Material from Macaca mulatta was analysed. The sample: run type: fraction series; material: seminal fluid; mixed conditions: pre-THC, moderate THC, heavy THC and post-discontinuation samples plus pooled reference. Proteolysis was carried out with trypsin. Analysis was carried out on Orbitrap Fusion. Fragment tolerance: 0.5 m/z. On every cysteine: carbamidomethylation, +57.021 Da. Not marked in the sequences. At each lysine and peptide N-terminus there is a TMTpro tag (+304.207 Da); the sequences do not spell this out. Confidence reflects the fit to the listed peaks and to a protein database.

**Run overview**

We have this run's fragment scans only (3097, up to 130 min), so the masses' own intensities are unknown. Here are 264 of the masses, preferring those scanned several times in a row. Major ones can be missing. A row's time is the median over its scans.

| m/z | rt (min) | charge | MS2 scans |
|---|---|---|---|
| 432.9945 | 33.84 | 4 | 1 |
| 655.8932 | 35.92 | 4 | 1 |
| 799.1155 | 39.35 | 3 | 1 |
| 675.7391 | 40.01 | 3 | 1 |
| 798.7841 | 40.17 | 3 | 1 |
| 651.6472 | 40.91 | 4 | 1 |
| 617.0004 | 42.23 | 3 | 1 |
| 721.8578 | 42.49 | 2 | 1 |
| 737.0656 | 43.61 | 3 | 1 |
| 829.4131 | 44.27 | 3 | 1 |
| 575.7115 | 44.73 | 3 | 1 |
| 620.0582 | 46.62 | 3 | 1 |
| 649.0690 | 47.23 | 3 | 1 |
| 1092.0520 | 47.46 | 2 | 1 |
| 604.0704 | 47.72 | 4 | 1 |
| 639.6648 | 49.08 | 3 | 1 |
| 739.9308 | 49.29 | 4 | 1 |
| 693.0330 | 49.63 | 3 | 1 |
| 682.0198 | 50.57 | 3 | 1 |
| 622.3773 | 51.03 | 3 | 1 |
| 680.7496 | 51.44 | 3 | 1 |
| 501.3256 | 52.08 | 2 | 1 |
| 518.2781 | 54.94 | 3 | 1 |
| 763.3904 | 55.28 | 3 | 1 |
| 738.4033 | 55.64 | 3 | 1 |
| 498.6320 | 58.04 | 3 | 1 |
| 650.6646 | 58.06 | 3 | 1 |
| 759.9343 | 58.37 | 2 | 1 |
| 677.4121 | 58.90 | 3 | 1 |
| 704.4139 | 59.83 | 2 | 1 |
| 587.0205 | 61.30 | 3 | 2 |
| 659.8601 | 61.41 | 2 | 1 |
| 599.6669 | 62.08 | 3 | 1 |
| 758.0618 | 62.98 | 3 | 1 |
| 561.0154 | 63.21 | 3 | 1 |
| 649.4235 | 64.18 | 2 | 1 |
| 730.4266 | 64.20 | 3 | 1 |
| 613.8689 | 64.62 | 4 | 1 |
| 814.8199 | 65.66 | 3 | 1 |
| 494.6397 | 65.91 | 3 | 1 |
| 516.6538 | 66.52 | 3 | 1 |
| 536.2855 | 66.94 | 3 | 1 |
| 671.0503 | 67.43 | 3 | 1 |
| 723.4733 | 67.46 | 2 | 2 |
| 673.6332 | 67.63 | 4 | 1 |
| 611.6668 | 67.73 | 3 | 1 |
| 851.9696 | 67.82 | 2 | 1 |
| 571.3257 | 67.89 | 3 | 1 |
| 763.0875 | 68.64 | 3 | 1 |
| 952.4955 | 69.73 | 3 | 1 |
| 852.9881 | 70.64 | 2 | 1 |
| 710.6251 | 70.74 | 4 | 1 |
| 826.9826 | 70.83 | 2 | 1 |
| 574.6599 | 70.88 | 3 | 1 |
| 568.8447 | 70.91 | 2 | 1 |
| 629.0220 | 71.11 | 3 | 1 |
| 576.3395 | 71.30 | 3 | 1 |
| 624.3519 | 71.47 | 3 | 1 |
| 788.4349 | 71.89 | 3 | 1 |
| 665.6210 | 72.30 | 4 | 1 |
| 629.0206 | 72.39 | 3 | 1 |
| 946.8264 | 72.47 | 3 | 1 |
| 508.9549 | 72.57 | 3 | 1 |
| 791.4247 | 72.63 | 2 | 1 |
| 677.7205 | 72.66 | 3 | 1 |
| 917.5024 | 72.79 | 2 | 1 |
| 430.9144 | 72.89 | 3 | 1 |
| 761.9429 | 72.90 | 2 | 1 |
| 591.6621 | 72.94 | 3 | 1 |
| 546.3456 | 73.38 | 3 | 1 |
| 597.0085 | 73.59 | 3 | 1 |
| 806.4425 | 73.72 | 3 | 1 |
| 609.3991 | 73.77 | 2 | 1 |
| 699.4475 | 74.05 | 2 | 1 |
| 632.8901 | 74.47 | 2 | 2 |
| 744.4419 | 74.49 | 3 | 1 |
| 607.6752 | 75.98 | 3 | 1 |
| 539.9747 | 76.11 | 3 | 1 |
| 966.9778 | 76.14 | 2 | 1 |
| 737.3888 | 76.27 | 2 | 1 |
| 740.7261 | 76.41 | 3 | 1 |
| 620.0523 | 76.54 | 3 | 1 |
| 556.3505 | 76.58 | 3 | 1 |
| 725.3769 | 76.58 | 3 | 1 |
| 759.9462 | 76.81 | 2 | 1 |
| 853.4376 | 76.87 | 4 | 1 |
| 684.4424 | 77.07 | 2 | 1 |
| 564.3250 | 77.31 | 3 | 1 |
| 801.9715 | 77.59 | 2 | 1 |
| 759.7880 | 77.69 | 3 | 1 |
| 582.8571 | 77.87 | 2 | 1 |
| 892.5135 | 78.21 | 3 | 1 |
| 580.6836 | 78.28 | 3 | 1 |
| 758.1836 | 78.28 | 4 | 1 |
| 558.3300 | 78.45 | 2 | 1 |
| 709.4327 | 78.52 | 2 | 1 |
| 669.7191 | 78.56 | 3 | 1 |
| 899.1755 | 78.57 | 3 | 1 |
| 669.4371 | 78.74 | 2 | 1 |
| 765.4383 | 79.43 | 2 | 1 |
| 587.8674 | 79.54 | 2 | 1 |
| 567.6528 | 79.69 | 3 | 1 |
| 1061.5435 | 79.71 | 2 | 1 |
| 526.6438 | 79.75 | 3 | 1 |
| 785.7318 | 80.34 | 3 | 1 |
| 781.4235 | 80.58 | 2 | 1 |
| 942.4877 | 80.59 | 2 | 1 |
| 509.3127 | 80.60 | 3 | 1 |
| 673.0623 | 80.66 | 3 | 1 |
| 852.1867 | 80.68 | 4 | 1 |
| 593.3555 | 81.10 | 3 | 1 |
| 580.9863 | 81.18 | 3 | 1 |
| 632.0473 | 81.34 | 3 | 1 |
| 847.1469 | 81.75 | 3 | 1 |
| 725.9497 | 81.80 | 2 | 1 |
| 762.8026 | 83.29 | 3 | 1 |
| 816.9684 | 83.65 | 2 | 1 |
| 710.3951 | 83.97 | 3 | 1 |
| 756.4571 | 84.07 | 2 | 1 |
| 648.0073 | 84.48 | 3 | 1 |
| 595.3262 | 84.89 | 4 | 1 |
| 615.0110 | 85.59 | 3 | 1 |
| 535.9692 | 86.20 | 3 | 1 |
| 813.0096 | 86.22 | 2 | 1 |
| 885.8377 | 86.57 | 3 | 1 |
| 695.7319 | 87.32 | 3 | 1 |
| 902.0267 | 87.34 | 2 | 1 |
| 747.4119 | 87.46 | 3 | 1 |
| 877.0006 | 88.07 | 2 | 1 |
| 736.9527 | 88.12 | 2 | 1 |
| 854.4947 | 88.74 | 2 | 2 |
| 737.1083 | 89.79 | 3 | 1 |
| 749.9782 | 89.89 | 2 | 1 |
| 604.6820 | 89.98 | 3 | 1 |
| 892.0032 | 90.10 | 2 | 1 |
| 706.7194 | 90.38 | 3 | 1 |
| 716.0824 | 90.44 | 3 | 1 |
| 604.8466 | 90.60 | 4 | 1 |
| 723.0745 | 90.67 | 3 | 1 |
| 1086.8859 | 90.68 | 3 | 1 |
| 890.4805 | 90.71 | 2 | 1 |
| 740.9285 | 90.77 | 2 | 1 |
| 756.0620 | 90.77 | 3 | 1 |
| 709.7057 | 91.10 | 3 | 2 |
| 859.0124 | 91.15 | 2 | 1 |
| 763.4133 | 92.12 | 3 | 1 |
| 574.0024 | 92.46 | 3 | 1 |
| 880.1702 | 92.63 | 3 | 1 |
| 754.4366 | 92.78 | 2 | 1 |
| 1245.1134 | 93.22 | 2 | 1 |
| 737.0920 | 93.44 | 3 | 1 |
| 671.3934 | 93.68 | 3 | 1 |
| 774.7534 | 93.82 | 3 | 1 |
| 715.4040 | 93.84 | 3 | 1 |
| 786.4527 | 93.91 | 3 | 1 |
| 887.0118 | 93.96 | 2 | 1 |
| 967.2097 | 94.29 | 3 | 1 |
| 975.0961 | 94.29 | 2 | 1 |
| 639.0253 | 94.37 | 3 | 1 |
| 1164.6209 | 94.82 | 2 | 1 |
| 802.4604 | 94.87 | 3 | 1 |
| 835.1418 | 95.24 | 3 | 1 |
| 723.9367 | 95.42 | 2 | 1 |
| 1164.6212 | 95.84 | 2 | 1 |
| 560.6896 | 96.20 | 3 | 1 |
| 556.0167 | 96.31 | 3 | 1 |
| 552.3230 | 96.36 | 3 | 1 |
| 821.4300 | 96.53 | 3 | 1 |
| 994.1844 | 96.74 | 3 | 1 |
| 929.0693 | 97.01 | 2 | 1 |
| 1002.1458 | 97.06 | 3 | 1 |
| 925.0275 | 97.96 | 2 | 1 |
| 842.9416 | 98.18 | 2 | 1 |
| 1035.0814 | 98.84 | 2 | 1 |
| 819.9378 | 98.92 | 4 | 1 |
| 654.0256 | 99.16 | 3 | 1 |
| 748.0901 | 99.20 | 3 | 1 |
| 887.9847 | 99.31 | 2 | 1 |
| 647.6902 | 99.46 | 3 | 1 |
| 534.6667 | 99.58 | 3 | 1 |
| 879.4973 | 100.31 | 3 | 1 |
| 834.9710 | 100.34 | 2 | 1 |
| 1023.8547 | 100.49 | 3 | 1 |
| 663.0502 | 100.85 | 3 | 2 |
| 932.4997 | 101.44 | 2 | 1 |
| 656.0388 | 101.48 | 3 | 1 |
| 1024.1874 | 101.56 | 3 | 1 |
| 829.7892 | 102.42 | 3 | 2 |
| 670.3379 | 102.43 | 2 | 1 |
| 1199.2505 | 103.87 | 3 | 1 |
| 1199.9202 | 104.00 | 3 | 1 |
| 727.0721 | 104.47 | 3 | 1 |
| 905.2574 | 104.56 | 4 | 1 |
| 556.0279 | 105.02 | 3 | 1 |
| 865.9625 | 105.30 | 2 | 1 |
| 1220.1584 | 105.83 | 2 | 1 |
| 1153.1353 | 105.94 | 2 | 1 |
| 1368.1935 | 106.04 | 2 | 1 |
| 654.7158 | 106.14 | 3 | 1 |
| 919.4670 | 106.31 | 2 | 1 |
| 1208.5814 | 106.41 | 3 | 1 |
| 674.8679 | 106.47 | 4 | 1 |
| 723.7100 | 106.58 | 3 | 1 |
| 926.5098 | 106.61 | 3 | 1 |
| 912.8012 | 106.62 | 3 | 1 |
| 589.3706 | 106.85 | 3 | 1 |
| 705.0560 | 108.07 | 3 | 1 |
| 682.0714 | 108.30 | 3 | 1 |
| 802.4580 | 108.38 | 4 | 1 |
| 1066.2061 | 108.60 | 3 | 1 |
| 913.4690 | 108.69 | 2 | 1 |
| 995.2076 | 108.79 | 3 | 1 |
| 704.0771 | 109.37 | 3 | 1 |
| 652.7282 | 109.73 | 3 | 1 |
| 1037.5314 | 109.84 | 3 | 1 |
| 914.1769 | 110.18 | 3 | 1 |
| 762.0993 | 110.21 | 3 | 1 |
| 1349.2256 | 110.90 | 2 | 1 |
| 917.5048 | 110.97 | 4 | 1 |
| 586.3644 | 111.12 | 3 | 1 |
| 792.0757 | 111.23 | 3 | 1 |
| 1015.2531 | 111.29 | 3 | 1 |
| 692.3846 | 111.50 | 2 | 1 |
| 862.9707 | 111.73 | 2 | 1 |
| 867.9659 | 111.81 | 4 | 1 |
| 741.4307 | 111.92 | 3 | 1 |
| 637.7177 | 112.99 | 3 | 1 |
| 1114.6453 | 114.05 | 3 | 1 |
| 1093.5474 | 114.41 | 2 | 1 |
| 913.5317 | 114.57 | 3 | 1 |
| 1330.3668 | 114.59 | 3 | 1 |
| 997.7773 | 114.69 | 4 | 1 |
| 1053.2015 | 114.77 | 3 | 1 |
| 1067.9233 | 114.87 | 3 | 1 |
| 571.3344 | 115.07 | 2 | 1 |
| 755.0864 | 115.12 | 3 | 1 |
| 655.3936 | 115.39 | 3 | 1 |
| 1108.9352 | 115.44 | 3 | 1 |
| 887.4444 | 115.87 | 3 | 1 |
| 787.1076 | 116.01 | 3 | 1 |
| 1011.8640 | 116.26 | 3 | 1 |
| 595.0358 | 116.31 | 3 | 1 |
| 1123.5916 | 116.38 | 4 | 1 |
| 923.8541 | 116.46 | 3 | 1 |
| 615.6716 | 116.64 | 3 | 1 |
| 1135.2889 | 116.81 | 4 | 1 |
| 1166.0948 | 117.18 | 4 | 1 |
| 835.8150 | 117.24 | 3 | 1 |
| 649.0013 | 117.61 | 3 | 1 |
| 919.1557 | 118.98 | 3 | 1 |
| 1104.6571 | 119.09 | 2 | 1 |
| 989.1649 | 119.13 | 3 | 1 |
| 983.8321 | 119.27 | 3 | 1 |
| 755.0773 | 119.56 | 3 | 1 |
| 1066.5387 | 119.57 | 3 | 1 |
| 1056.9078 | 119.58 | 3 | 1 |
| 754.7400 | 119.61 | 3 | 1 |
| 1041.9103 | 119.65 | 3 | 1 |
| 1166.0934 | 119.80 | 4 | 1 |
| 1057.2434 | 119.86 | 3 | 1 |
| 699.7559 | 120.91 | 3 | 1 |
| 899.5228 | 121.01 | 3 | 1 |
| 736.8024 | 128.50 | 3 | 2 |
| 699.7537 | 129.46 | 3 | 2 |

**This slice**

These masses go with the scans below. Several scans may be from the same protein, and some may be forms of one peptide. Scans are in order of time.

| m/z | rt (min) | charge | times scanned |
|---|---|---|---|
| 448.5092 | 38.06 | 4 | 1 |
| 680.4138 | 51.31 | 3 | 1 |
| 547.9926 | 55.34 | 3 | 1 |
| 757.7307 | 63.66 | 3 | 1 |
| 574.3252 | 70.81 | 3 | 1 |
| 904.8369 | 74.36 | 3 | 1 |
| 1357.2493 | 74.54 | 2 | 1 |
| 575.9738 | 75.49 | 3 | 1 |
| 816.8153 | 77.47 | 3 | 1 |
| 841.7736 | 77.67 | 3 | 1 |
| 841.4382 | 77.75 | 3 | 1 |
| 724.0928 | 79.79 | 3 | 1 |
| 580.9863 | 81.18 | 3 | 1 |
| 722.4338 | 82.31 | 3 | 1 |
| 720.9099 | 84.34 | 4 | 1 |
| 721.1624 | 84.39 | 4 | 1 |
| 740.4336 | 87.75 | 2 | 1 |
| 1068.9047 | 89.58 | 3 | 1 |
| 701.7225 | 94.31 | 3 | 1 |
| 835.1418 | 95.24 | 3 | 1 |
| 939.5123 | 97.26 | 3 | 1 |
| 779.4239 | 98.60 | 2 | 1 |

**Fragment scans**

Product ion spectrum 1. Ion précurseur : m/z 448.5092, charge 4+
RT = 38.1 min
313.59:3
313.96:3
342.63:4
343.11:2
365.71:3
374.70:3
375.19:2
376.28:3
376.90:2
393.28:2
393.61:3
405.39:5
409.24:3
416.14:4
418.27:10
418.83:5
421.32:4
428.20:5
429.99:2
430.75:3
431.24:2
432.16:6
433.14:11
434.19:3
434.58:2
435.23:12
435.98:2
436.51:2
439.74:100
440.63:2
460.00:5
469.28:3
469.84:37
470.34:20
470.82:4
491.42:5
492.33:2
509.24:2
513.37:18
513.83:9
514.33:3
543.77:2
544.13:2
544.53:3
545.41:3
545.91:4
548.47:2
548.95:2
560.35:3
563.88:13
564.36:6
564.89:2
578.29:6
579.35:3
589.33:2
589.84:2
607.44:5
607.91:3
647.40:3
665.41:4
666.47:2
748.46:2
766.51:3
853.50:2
Sequence: WSSTSPHRPK [very high, 99%]
Source protein: a variant or close relative of Plasminogen (PLG, P12545)
Peak assignments: [(418.27, "b5-H2O++"), (469.84, "y5++"), (491.42, "b1"), (492.33, "b1 13C"), (513.37, "y6++"), (563.88, "y7++"), (578.29, "b2"), (579.35, "b2 13C"), (647.40, "b3-H2O"), (665.41, "b3"), (666.47, "b3 13C"), (748.46, "b4-H2O"), (766.51, "b4")]

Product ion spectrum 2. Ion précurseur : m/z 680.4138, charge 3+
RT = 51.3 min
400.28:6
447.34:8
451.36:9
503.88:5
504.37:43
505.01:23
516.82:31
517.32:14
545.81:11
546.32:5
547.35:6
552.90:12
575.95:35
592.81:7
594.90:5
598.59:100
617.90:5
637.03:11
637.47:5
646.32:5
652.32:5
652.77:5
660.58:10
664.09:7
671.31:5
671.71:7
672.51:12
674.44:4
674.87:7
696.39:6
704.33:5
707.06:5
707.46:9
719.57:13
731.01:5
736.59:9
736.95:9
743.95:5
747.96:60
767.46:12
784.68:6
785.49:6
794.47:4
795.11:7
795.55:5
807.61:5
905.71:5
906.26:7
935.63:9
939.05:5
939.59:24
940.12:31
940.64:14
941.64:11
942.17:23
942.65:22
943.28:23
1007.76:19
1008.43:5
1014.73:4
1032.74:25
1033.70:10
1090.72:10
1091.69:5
Sequence: GKVNPPAANMK [very high, 99%]
Source protein: GLIPR1 like 1 (GLIPR1L1, F7BL97)
Peak assignments: [(447.34, "b3++"), (451.36, "y1"), (504.37, "b4++"), (516.82, "y7++"), (552.90, "b5++"), (637.03, "b7++"), (672.51, "b8++"), (696.39, "y3"), (767.46, "y4"), (795.11, "b10++"), (935.63, "y6"), (1007.76, "b4"), (1032.74, "y7"), (1033.70, "y7 13C")]

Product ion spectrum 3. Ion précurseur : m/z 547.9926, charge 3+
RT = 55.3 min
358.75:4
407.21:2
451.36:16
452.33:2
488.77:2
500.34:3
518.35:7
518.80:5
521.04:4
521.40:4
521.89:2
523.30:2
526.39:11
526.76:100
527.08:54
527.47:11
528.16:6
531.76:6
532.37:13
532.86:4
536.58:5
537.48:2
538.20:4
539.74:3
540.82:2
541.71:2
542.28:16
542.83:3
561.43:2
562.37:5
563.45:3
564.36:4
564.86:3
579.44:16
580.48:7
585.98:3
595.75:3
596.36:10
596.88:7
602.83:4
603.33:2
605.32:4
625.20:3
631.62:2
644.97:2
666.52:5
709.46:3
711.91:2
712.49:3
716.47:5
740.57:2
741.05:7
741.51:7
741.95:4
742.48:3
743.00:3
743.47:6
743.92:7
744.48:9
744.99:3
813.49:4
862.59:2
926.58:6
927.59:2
Sequence: VYVM[Oxidation]LHQK [very high, 99%]
Source protein: Zona pellucida binding protein (ZPBP, A0A5F7Z7R6)
Peak assignments: [(451.36, "y1"), (452.33, "y1 13C"), (532.37, "b6++"), (542.28, "prec-H2O+++"), (579.44, "y2"), (580.48, "y2 13C"), (596.36, "b7++"), (666.52, "b3"), (716.47, "y3"), (813.49, "b4"), (926.58, "b5"), (927.59, "b5 13C")]

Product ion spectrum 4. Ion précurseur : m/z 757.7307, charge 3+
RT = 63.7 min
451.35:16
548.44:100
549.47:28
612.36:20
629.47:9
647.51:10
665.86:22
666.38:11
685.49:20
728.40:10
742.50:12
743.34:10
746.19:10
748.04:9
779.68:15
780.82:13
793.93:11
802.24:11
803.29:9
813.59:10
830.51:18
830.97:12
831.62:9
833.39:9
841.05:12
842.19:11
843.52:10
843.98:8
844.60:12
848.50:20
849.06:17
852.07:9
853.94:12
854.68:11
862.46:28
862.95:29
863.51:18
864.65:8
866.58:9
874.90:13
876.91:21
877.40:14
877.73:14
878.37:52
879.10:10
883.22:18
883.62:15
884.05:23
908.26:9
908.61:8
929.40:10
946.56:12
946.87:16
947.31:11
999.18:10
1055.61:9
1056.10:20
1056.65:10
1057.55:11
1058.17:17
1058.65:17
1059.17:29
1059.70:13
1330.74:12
Sequence: CFPGYGMNVQQHPK [very high, 99%]
Source protein: Zona pellucida binding protein (ZPBP, A0A5F7Z7R6)
Peak assignments: [(451.35, "y1"), (548.44, "y2"), (549.47, "y2 13C"), (612.36, "b2"), (665.86, "b9++"), (685.49, "y3"), (793.93, "b11++"), (813.59, "y4"), (830.51, "y12++"), (862.46, "b12++"), (929.40, "b5"), (1330.74, "b9")]

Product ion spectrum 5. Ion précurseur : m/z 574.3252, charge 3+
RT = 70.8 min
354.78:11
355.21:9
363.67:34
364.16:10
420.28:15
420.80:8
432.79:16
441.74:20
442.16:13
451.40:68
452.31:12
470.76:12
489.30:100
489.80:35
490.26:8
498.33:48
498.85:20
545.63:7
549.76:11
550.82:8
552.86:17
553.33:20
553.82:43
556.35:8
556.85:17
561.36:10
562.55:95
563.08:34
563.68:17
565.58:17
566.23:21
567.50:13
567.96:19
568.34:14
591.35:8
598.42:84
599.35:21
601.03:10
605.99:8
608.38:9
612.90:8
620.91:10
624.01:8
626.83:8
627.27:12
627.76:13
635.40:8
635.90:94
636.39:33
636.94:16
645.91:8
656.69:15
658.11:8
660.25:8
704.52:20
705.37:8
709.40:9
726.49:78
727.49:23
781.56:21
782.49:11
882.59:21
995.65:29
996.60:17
Sequence: NSFQTLQM[Oxidation]K [very high, 99%]
Source protein: Amine oxidase (EGK_14339, G7MNG0)
Peak assignments: [(420.28, "y4++"), (441.74, "b5++"), (451.40, "y1"), (452.31, "y1 13C"), (470.76, "y5++"), (489.30, "b2-NH3 or b6-H2O++"), (498.33, "b6++"), (562.55, "b7++"), (598.42, "y2"), (599.35, "y2 13C"), (608.38, "y7++"), (626.83, "b8-H2O++"), (635.40, "b3-H2O"), (635.90, "b8++"), (726.49, "y3"), (727.49, "y3 13C"), (781.56, "b4"), (782.49, "b4 13C"), (882.59, "b5"), (995.65, "b6"), (996.60, "b6 13C")]

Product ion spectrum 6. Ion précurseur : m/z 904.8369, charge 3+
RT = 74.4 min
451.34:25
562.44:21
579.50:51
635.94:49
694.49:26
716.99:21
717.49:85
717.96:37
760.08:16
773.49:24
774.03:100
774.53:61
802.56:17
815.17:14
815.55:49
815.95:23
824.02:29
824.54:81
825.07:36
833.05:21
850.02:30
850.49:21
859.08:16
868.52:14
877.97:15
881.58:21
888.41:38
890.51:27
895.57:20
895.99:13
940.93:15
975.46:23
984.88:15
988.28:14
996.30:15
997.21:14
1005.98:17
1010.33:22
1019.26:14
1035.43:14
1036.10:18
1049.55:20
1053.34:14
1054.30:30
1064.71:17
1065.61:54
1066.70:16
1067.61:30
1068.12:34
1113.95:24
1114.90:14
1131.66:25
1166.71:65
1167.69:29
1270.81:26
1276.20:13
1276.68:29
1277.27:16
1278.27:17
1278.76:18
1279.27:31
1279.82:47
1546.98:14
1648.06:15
Sequence: KYEIQYLTCPNDQK [very high, 99%]
Source protein: Beta-defensin (DEFB116, F7CK84)
Peak assignments: [(451.34, "y1"), (562.44, "y2-NH3"), (579.50, "y2"), (635.94, "b5++"), (694.49, "y3"), (717.49, "b6++"), (774.03, "b7++"), (815.55, "b8-H2O++"), (824.54, "b8++"), (895.57, "b9-H2O++"), (1010.33, "b11++"), (1065.61, "y6"), (1066.70, "y6 13C"), (1067.61, "b12++"), (1131.66, "b13++"), (1166.71, "y7"), (1167.69, "y7 13C"), (1270.81, "b5"), (1279.82, "y8"), (1546.98, "b7"), (1648.06, "b8")]

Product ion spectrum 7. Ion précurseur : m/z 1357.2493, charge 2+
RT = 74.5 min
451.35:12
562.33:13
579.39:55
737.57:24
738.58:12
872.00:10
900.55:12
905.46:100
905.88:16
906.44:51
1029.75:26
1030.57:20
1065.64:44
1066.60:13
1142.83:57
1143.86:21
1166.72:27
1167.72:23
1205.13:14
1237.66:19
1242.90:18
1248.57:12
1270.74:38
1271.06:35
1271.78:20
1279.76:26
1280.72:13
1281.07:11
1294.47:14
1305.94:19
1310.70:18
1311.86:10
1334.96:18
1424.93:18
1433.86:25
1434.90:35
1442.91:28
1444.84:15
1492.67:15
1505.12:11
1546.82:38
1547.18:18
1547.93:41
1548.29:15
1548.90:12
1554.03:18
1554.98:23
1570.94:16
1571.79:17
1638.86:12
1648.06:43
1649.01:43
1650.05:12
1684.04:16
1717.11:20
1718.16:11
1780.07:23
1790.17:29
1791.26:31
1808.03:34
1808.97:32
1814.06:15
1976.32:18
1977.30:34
Sequence: KYEIQYLTCPNDQK selected as M+1 [very high, 98%]
Source protein: Beta-defensin (DEFB116, F7CK84)
Peak assignments: [(451.35, "y1"), (579.39, "y2"), (737.57, "b1"), (738.58, "b1 13C"), (900.55, "b2"), (905.46, "y5"), (1029.75, "b3"), (1030.57, "b3 13C"), (1065.64, "y6"), (1066.60, "y6 13C"), (1142.83, "b4"), (1143.86, "b4 13C"), (1166.72, "y7"), (1167.72, "y7 13C"), (1242.90, "a5"), (1270.74, "b5"), (1279.76, "y8"), (1280.72, "y8 13C"), (1433.86, "b6"), (1442.91, "y9"), (1546.82, "b7"), (1570.94, "y10"), (1571.79, "y10 13C"), (1648.06, "b8"), (1649.01, "b8 13C"), (1684.04, "y11"), (1780.07, "a9"), (1790.17, "b9-H2O"), (1791.26, "b9-H2O 13C"), (1808.03, "b9"), (1808.97, "b9 13C")]

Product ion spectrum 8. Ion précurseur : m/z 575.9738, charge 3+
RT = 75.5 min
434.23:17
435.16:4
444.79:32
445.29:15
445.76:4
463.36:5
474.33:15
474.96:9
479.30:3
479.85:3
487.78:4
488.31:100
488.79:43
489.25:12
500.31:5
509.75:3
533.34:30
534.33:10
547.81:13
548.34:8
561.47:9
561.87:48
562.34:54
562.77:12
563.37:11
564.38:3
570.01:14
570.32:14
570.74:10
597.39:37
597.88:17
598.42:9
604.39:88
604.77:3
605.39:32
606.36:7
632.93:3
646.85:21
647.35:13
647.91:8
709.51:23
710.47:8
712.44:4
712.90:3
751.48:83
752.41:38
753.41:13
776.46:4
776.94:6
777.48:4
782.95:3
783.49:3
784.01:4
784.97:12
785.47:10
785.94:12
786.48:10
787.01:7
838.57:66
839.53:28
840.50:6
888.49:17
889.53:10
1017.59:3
Sequence: SAVFEHFAVMQR [very high, 99%]
Source protein: Vitronectin (EGK_08321, G7NGJ1)
Peak assignments: [(434.23, "y3"), (435.16, "y3 13C"), (444.79, "y7++"), (463.36, "b2"), (479.30, "b6-H2O++"), (488.31, "b6++"), (500.31, "y8-H2O++"), (533.34, "y4"), (534.33, "y4 13C"), (561.87, "b7++"), (570.32, "prec-H2O+++"), (597.39, "b8++"), (604.39, "y5"), (646.85, "b9++"), (709.51, "b4"), (710.47, "b4 13C"), (712.44, "b10++"), (751.48, "y6"), (752.41, "y6 13C"), (776.46, "b11++"), (838.57, "b5"), (839.53, "b5 13C"), (888.49, "y7"), (889.53, "y7 13C"), (1017.59, "y8")]

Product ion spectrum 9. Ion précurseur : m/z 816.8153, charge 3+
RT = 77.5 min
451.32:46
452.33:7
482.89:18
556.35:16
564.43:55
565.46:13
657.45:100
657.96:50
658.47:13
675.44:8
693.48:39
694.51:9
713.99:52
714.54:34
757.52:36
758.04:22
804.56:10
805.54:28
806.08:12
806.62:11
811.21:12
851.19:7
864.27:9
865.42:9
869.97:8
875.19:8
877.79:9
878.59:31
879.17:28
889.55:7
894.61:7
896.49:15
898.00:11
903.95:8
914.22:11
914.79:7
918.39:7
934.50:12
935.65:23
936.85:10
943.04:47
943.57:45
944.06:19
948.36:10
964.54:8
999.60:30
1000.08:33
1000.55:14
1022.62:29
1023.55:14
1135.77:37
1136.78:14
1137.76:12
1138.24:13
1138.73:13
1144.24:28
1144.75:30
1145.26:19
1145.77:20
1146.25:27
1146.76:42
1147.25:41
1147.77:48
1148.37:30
Sequence: KAGVFSDLSNQELK [very high, 99%]
Source protein: Amine oxidase (EGK_14339, G7MNG0)
Peak assignments: [(451.32, "y1"), (452.33, "y1 13C"), (482.89, "b4++"), (556.35, "b5++"), (564.43, "y2"), (565.46, "y2 13C"), (657.45, "b7++"), (675.44, "y3-H2O"), (693.48, "y3"), (694.51, "y3 13C"), (713.99, "b8++"), (757.52, "b9++"), (804.56, "y4-NH3"), (805.54, "b10-H2O++"), (878.59, "b11++"), (935.65, "y5"), (943.04, "b12++"), (964.54, "b4"), (999.60, "b13++"), (1022.62, "y6"), (1023.55, "y6 13C"), (1135.77, "y7"), (1136.78, "y7 13C")]

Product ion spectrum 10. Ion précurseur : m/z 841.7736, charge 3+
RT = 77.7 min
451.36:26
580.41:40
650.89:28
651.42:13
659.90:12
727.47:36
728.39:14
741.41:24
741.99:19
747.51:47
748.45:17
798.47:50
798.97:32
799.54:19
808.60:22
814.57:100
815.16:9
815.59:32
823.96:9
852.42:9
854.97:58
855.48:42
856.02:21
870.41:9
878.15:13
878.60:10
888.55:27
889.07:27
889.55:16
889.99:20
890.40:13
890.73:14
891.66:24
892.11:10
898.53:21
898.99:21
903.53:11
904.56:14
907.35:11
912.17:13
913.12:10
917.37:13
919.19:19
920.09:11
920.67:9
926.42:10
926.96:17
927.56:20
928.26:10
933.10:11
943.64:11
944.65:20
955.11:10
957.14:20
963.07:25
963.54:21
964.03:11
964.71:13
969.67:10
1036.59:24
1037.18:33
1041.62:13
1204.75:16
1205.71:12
Sequence: YHAAPCNSIYNISFEK selected as M+1 [high, 90%]
Source protein: Zona pellucida binding protein (ZPBP, A0A5F7Z7R6)
Peak assignments: [(451.36, "y1"), (580.41, "y2"), (727.47, "y3"), (728.39, "y3 13C"), (741.41, "b10++"), (747.51, "b4"), (748.45, "b4 13C"), (798.47, "b11++"), (814.57, "y4"), (854.97, "b12++"), (888.55, "y12++"), (898.53, "b13++"), (927.56, "y5"), (1036.59, "b15++"), (1041.62, "y6"), (1204.75, "y7"), (1205.71, "y7 13C")]

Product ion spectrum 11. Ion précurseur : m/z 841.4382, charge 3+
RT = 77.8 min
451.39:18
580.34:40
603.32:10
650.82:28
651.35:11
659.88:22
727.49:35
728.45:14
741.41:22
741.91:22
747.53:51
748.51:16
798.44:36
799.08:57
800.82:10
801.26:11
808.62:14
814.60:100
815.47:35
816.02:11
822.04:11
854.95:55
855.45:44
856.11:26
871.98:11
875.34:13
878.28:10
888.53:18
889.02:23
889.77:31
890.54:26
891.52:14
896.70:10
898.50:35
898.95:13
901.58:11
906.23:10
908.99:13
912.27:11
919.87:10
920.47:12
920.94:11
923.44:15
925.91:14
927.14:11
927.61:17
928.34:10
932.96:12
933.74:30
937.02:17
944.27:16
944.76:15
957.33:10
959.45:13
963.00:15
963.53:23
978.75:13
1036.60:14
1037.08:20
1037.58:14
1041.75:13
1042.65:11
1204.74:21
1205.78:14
Sequence: YHAAPCNSIYNISFEK [very high, 99%]
Source protein: Zona pellucida binding protein (ZPBP, A0A5F7Z7R6)
Peak assignments: [(451.39, "y1"), (580.34, "y2"), (603.32, "b8++"), (727.49, "y3"), (728.45, "y3 13C"), (741.41, "b10++"), (747.53, "b4"), (748.51, "b4 13C"), (798.44, "b11++"), (814.60, "y4"), (815.47, "y4 13C"), (854.95, "b12++"), (888.53, "y12++"), (898.50, "b13++"), (927.61, "y5"), (1036.60, "b15++"), (1041.75, "y6"), (1042.65, "y6 13C"), (1204.74, "y7"), (1205.78, "y7 13C")]

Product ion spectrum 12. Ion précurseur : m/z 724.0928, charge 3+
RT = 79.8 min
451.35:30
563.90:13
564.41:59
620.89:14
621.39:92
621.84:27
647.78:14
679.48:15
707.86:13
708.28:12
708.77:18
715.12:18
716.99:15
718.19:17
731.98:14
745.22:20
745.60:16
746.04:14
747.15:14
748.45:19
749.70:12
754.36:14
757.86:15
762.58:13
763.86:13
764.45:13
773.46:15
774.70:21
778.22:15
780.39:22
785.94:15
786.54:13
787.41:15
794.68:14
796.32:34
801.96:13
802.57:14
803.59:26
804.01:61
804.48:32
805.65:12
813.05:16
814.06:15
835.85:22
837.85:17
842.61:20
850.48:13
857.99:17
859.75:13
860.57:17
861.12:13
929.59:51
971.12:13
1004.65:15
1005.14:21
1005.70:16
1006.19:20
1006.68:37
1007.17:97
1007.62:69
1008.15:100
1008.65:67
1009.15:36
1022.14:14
Sequence: FKLEDSYDLK [high, 90%]; FKVEESYDLK [very low, 10%]
Source protein: Serpin B10 (SERPINB10, F6TWT7)
Peak assignments under the best match: [(451.35, "y1"), (563.90, "b4++"), (564.41, "y2"), (621.39, "b5++"), (679.48, "y3"), (804.01, "b8++"), (842.61, "y4"), (929.59, "y5")]

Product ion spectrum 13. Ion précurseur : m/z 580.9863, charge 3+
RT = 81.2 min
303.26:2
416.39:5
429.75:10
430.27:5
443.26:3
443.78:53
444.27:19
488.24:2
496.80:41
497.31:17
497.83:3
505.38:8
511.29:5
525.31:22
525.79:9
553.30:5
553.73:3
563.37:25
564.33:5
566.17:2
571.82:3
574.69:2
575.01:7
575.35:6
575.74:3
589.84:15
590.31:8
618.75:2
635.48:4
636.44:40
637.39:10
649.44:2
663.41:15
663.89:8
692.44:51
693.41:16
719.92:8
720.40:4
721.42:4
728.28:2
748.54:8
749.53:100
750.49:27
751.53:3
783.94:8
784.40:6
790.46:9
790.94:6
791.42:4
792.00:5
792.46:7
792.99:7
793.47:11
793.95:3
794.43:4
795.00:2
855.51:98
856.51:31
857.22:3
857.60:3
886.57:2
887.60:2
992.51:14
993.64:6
Sequence: SLMLHYEFLQR [very high, 99%]
Source protein: Complement component C8 beta chain (EGK_00817, G7MH97)
Peak assignments: [(303.26, "y2"), (416.39, "y3"), (443.78, "b5++"), (496.80, "y7++"), (505.38, "b2"), (525.31, "b6++"), (563.37, "y4"), (564.33, "y4 13C"), (589.84, "b7++"), (636.44, "b3"), (637.39, "b3 13C"), (663.41, "b8++"), (692.44, "y5"), (693.41, "y5 13C"), (719.92, "b9++"), (749.53, "b4"), (750.49, "b4 13C"), (783.94, "b10++"), (855.51, "y6"), (856.51, "y6 13C"), (886.57, "b5"), (992.51, "y7"), (993.64, "y7 13C")]

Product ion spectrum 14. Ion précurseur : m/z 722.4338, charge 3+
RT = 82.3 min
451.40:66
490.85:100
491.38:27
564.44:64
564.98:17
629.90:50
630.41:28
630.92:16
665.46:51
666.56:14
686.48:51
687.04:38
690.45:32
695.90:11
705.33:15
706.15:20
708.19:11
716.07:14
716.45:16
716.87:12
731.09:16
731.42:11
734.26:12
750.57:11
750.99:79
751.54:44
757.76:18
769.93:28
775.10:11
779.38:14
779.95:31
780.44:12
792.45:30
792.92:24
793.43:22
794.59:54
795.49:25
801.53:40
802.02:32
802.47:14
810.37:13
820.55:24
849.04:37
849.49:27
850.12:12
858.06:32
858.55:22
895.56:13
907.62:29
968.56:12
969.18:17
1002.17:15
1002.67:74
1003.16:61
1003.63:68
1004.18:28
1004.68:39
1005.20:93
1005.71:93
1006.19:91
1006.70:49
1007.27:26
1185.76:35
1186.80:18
Sequence: AGKDFMLETIK [very high, 99%]
Source protein: Hyaluronidase (EGK_14090, A0A8J8Y560)
Peak assignments: [(451.40, "y1"), (490.85, "b4++"), (564.44, "y2"), (629.90, "b6++"), (665.46, "y3"), (666.56, "y3 13C"), (686.48, "b7++"), (716.45, "prec-H2O+++"), (750.99, "b8++"), (794.59, "y4"), (795.49, "y4 13C"), (801.53, "b9++"), (858.06, "b10++"), (895.56, "y10++"), (907.62, "y5"), (1185.76, "y7"), (1186.80, "y7 13C")]

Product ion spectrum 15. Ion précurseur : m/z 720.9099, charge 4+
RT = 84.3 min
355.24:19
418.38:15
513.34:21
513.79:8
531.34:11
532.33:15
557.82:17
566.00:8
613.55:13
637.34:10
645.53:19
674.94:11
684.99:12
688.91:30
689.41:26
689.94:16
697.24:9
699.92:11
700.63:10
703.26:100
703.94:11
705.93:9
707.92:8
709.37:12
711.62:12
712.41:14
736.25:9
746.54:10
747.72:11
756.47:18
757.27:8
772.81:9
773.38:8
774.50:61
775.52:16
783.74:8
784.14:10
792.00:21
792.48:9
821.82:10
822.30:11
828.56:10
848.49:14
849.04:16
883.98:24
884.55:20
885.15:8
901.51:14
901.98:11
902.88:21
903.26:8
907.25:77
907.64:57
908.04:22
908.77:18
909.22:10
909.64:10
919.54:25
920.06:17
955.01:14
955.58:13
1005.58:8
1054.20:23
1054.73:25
Sequence: IINEPTAAAIAYGLDKGGRGER [very high, 99%]
Source protein: Heat shock 70 kDa protein 1-like (HSPA1L, F7CZ86)
Peak assignments: [(418.38, "b1"), (531.34, "b2"), (645.53, "b3"), (703.26, "y18+++"), (756.47, "y11++ or b4-H2O"), (774.50, "b4"), (775.52, "b4 13C"), (792.00, "y12++"), (848.49, "y13++"), (883.98, "y14++"), (919.54, "y15++"), (955.01, "y16++"), (1005.58, "y17++"), (1054.20, "y18++")]

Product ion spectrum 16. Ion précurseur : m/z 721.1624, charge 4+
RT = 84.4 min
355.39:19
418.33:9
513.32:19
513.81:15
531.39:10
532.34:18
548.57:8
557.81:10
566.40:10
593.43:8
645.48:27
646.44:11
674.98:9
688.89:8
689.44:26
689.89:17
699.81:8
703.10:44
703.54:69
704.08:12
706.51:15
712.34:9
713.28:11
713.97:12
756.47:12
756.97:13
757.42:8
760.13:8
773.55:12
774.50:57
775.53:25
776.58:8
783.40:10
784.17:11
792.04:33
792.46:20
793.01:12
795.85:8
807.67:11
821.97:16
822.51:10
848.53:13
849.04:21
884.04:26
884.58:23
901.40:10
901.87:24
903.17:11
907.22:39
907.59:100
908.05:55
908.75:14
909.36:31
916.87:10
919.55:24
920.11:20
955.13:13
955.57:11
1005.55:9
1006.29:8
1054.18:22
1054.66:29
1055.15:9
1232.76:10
Sequence: IINEPTAAAIAYGLDKGGRGER selected as M+1 [very high, 99%]
Source protein: Heat shock 70 kDa protein 1-like (HSPA1L, F7CZ86)
Peak assignments: [(418.33, "b1"), (513.32, "b2-H2O"), (531.39, "b2"), (532.34, "y7++"), (645.48, "b3"), (646.44, "b3 13C"), (674.98, "y10++"), (703.54, "y18+++"), (756.47, "y11++ or b4-H2O"), (774.50, "b4"), (775.53, "b4 13C"), (792.04, "y12++"), (795.85, "b13++"), (821.97, "y21+++"), (848.53, "y13++"), (884.04, "y14++"), (909.36, "b15++"), (919.55, "y15++"), (955.13, "y16++"), (1005.55, "y17++"), (1054.18, "y18++")]

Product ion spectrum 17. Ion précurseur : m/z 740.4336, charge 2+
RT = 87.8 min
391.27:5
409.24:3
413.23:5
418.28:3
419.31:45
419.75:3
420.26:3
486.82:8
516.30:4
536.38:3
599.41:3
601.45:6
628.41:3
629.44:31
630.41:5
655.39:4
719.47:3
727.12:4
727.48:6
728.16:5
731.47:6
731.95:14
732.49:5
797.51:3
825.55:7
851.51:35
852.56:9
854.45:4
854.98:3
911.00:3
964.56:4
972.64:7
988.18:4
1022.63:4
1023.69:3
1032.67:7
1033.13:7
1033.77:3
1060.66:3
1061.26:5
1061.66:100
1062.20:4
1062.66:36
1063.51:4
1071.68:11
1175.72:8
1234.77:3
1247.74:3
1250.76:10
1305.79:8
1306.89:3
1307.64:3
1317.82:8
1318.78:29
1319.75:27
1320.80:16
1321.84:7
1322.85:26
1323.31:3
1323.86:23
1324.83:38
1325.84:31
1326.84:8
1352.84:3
Sequence: NPLPVFVYAR [very high, 99%]
Source protein: Hyaluronidase (EGK_14090, A0A8J8Y560)
Peak assignments: [(409.24, "y3"), (419.31, "b1"), (516.30, "b2"), (601.45, "a3"), (629.44, "b3"), (630.41, "b3 13C"), (655.39, "y5"), (731.47, "prec-H2O++"), (825.55, "b5"), (851.51, "y7"), (852.56, "y7 13C"), (964.56, "y8"), (972.64, "b6"), (1061.66, "y9"), (1071.68, "b7"), (1234.77, "b8"), (1305.79, "b9"), (1306.89, "b9 13C")]

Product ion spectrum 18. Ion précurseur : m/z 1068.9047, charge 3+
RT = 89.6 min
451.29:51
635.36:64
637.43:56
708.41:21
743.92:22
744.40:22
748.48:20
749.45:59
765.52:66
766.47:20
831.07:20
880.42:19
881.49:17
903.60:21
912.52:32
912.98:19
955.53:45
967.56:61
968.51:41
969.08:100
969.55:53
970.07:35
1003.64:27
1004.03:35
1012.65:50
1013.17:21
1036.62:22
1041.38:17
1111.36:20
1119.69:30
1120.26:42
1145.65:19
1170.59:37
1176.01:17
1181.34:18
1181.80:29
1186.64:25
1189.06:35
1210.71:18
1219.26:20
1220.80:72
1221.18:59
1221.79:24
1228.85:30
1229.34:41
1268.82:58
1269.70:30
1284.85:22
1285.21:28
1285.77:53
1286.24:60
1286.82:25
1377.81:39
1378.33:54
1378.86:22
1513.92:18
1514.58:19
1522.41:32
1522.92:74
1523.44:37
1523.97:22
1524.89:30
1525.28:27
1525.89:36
Sequence: no confident match

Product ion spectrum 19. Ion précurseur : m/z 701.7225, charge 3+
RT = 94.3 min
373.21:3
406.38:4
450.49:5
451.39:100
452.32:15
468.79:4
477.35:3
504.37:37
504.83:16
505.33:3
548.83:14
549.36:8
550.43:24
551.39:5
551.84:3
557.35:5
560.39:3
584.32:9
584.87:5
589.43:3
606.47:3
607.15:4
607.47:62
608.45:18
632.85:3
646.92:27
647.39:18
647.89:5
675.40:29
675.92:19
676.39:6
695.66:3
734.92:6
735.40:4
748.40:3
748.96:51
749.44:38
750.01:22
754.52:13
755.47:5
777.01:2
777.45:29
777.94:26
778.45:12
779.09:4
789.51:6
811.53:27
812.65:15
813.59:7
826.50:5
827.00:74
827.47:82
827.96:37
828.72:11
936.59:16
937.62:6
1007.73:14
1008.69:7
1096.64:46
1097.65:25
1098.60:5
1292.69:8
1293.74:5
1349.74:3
Sequence: VGVNDFCPVGFGVK [very high, 99%]
Source protein: Biglycan (BGN, F7ESZ3)
Peak assignments: [(406.38, "y5++"), (451.39, "y1"), (452.32, "y1 13C"), (504.37, "y7++"), (548.83, "b7++"), (550.43, "y2"), (551.39, "y2 13C"), (560.39, "b3"), (584.32, "y8++"), (589.43, "y3-H2O"), (607.47, "y3"), (608.45, "y3 13C"), (646.92, "b9++"), (675.40, "b10++"), (748.96, "b11++"), (754.52, "y4"), (755.47, "y4 13C"), (777.45, "b12++"), (789.51, "b5"), (811.53, "y5"), (812.65, "y5 13C"), (827.00, "b13++"), (936.59, "b6"), (937.62, "b6 13C"), (1007.73, "y7"), (1008.69, "y7 13C"), (1096.64, "b7"), (1097.65, "b7 13C"), (1292.69, "b9"), (1293.74, "b9 13C"), (1349.74, "b10")]

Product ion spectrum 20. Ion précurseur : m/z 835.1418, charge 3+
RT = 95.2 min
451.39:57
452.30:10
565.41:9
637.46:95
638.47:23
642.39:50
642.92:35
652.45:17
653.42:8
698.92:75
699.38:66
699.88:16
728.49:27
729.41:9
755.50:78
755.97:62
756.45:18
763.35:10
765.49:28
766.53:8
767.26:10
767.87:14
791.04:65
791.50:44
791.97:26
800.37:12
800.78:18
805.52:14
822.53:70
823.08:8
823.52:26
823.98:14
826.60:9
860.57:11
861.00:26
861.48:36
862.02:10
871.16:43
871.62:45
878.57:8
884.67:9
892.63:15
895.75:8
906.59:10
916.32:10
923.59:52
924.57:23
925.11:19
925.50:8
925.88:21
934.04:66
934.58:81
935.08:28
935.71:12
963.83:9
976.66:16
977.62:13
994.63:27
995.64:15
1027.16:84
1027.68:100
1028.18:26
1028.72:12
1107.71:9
Sequence: QHVVSVEEALLATGQWK [very high, 99%]
Source protein: Thrombospondin-1 (THBS1, F6WIY2)
Peak assignments: [(451.39, "y1"), (452.30, "y1 13C"), (637.46, "y2"), (638.47, "y2 13C"), (642.39, "b9++"), (652.45, "b3-NH3"), (653.42, "b3-NH3 13C"), (698.92, "b10++"), (755.50, "b11++"), (765.49, "y3"), (791.04, "b12++"), (805.52, "y4-NH3"), (822.53, "y4"), (906.59, "y5-NH3"), (923.59, "y5"), (924.57, "y5 13C"), (934.04, "b15++"), (994.63, "y6"), (995.64, "y6 13C"), (1027.16, "b16++"), (1107.71, "y7")]

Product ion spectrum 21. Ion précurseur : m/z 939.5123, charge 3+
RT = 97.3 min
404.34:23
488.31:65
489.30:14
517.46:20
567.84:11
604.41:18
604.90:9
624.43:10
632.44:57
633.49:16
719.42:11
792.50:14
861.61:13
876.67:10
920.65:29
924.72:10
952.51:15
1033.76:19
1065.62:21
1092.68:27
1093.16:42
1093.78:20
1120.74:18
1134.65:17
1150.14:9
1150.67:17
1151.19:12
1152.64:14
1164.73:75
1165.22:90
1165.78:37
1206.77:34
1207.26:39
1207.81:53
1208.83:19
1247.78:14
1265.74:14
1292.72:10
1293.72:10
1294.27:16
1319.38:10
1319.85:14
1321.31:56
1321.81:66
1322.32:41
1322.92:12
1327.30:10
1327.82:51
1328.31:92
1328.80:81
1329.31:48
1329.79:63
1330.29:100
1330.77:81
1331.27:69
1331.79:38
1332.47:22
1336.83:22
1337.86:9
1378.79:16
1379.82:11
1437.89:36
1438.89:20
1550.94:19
Sequence: unknown

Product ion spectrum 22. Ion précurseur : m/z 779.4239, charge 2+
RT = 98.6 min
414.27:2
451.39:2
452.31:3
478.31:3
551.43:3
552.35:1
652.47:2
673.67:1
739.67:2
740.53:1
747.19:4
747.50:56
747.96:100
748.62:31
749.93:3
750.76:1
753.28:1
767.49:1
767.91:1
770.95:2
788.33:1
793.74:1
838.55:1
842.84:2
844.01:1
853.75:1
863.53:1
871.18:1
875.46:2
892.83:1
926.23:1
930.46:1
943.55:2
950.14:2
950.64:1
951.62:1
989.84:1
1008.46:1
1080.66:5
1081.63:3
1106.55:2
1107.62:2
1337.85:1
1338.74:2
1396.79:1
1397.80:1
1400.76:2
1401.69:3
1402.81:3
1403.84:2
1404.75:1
Sequence: FVTWIEGVM[Oxidation]R [high, 90%]
Source protein: Plasminogen (PLG, P12545) (or a close relative)
Peak assignments: [(452.31, "b1"), (478.31, "y4"), (551.43, "b2"), (552.35, "b2 13C"), (1080.66, "b6"), (1081.63, "b6 13C"), (1106.55, "y9")]

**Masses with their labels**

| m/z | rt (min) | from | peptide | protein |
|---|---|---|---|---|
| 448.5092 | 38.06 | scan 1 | WSSTSPHRPK | a variant or close relative of PLG |
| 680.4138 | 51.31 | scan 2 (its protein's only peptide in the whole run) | GKVNPPAANMK | GLIPR1L1 (rests on one peptide) |
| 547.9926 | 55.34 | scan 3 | VYVM[Oxidation]LHQK | ZPBP |
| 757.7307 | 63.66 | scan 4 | CFPGYGMNVQQHPK | ZPBP |
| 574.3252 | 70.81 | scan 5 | NSFQTLQM[Oxidation]K | Amine oxidase (G7MNG0) |
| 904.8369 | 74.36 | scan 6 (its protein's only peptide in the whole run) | KYEIQYLTCPNDQK | DEFB116 (rests on one peptide) |
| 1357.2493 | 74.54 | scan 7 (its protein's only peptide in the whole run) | KYEIQYLTCPNDQK selected as M+1 | DEFB116 (rests on one peptide) |
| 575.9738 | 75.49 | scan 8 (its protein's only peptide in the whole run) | SAVFEHFAVMQR | Vitronectin (G7NGJ1) (rests on one peptide) |
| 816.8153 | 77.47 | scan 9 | KAGVFSDLSNQELK | Amine oxidase (G7MNG0) |
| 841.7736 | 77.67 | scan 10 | YHAAPCNSIYNISFEK selected as M+1 | ZPBP |
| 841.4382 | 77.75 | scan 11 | YHAAPCNSIYNISFEK | ZPBP |
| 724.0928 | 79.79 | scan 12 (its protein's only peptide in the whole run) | FKLEDSYDLK | SERPINB10 (rests on one peptide) |
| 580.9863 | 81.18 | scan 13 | SLMLHYEFLQR | Complement component C8 beta chain (G7MH97) |
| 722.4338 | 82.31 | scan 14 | AGKDFMLETIK | Hyaluronidase (A0A8J8Y560) |
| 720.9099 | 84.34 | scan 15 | IINEPTAAAIAYGLDKGGRGER | HSPA1L |
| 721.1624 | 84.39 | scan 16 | IINEPTAAAIAYGLDKGGRGER selected as M+1 | HSPA1L |
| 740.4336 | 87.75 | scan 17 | NPLPVFVYAR | Hyaluronidase (A0A8J8Y560) |
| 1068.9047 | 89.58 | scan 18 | unknown | - |
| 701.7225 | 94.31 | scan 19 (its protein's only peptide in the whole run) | VGVNDFCPVGFGVK | BGN (rests on one peptide) |
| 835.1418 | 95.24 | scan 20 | QHVVSVEEALLATGQWK | THBS1 |
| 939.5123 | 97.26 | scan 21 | unknown | - |
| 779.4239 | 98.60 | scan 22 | FVTWIEGVM[Oxidation]R | PLG (or a close relative) |

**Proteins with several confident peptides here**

- Scans 1 and 22: 2 peptides of Plasminogen (PLG, P12545) or of its close relatives.
- Scans 3, 4, 10 and 11: 3 peptides of Zona pellucida binding protein (ZPBP, A0A5F7Z7R6). These scans cover residues 72-79, 177-192 and 321-334 of its 370 residues.
- Scans 5 and 9: 2 peptides of Amine oxidase (EGK_14339, G7MNG0). These scans cover residues 33-46 and 531-539 of its 755 residues.
- Scans 14 and 17: 2 peptides of Hyaluronidase (EGK_14090, A0A8J8Y560). These scans cover residues 195-205 and 296-305 of its 512 residues.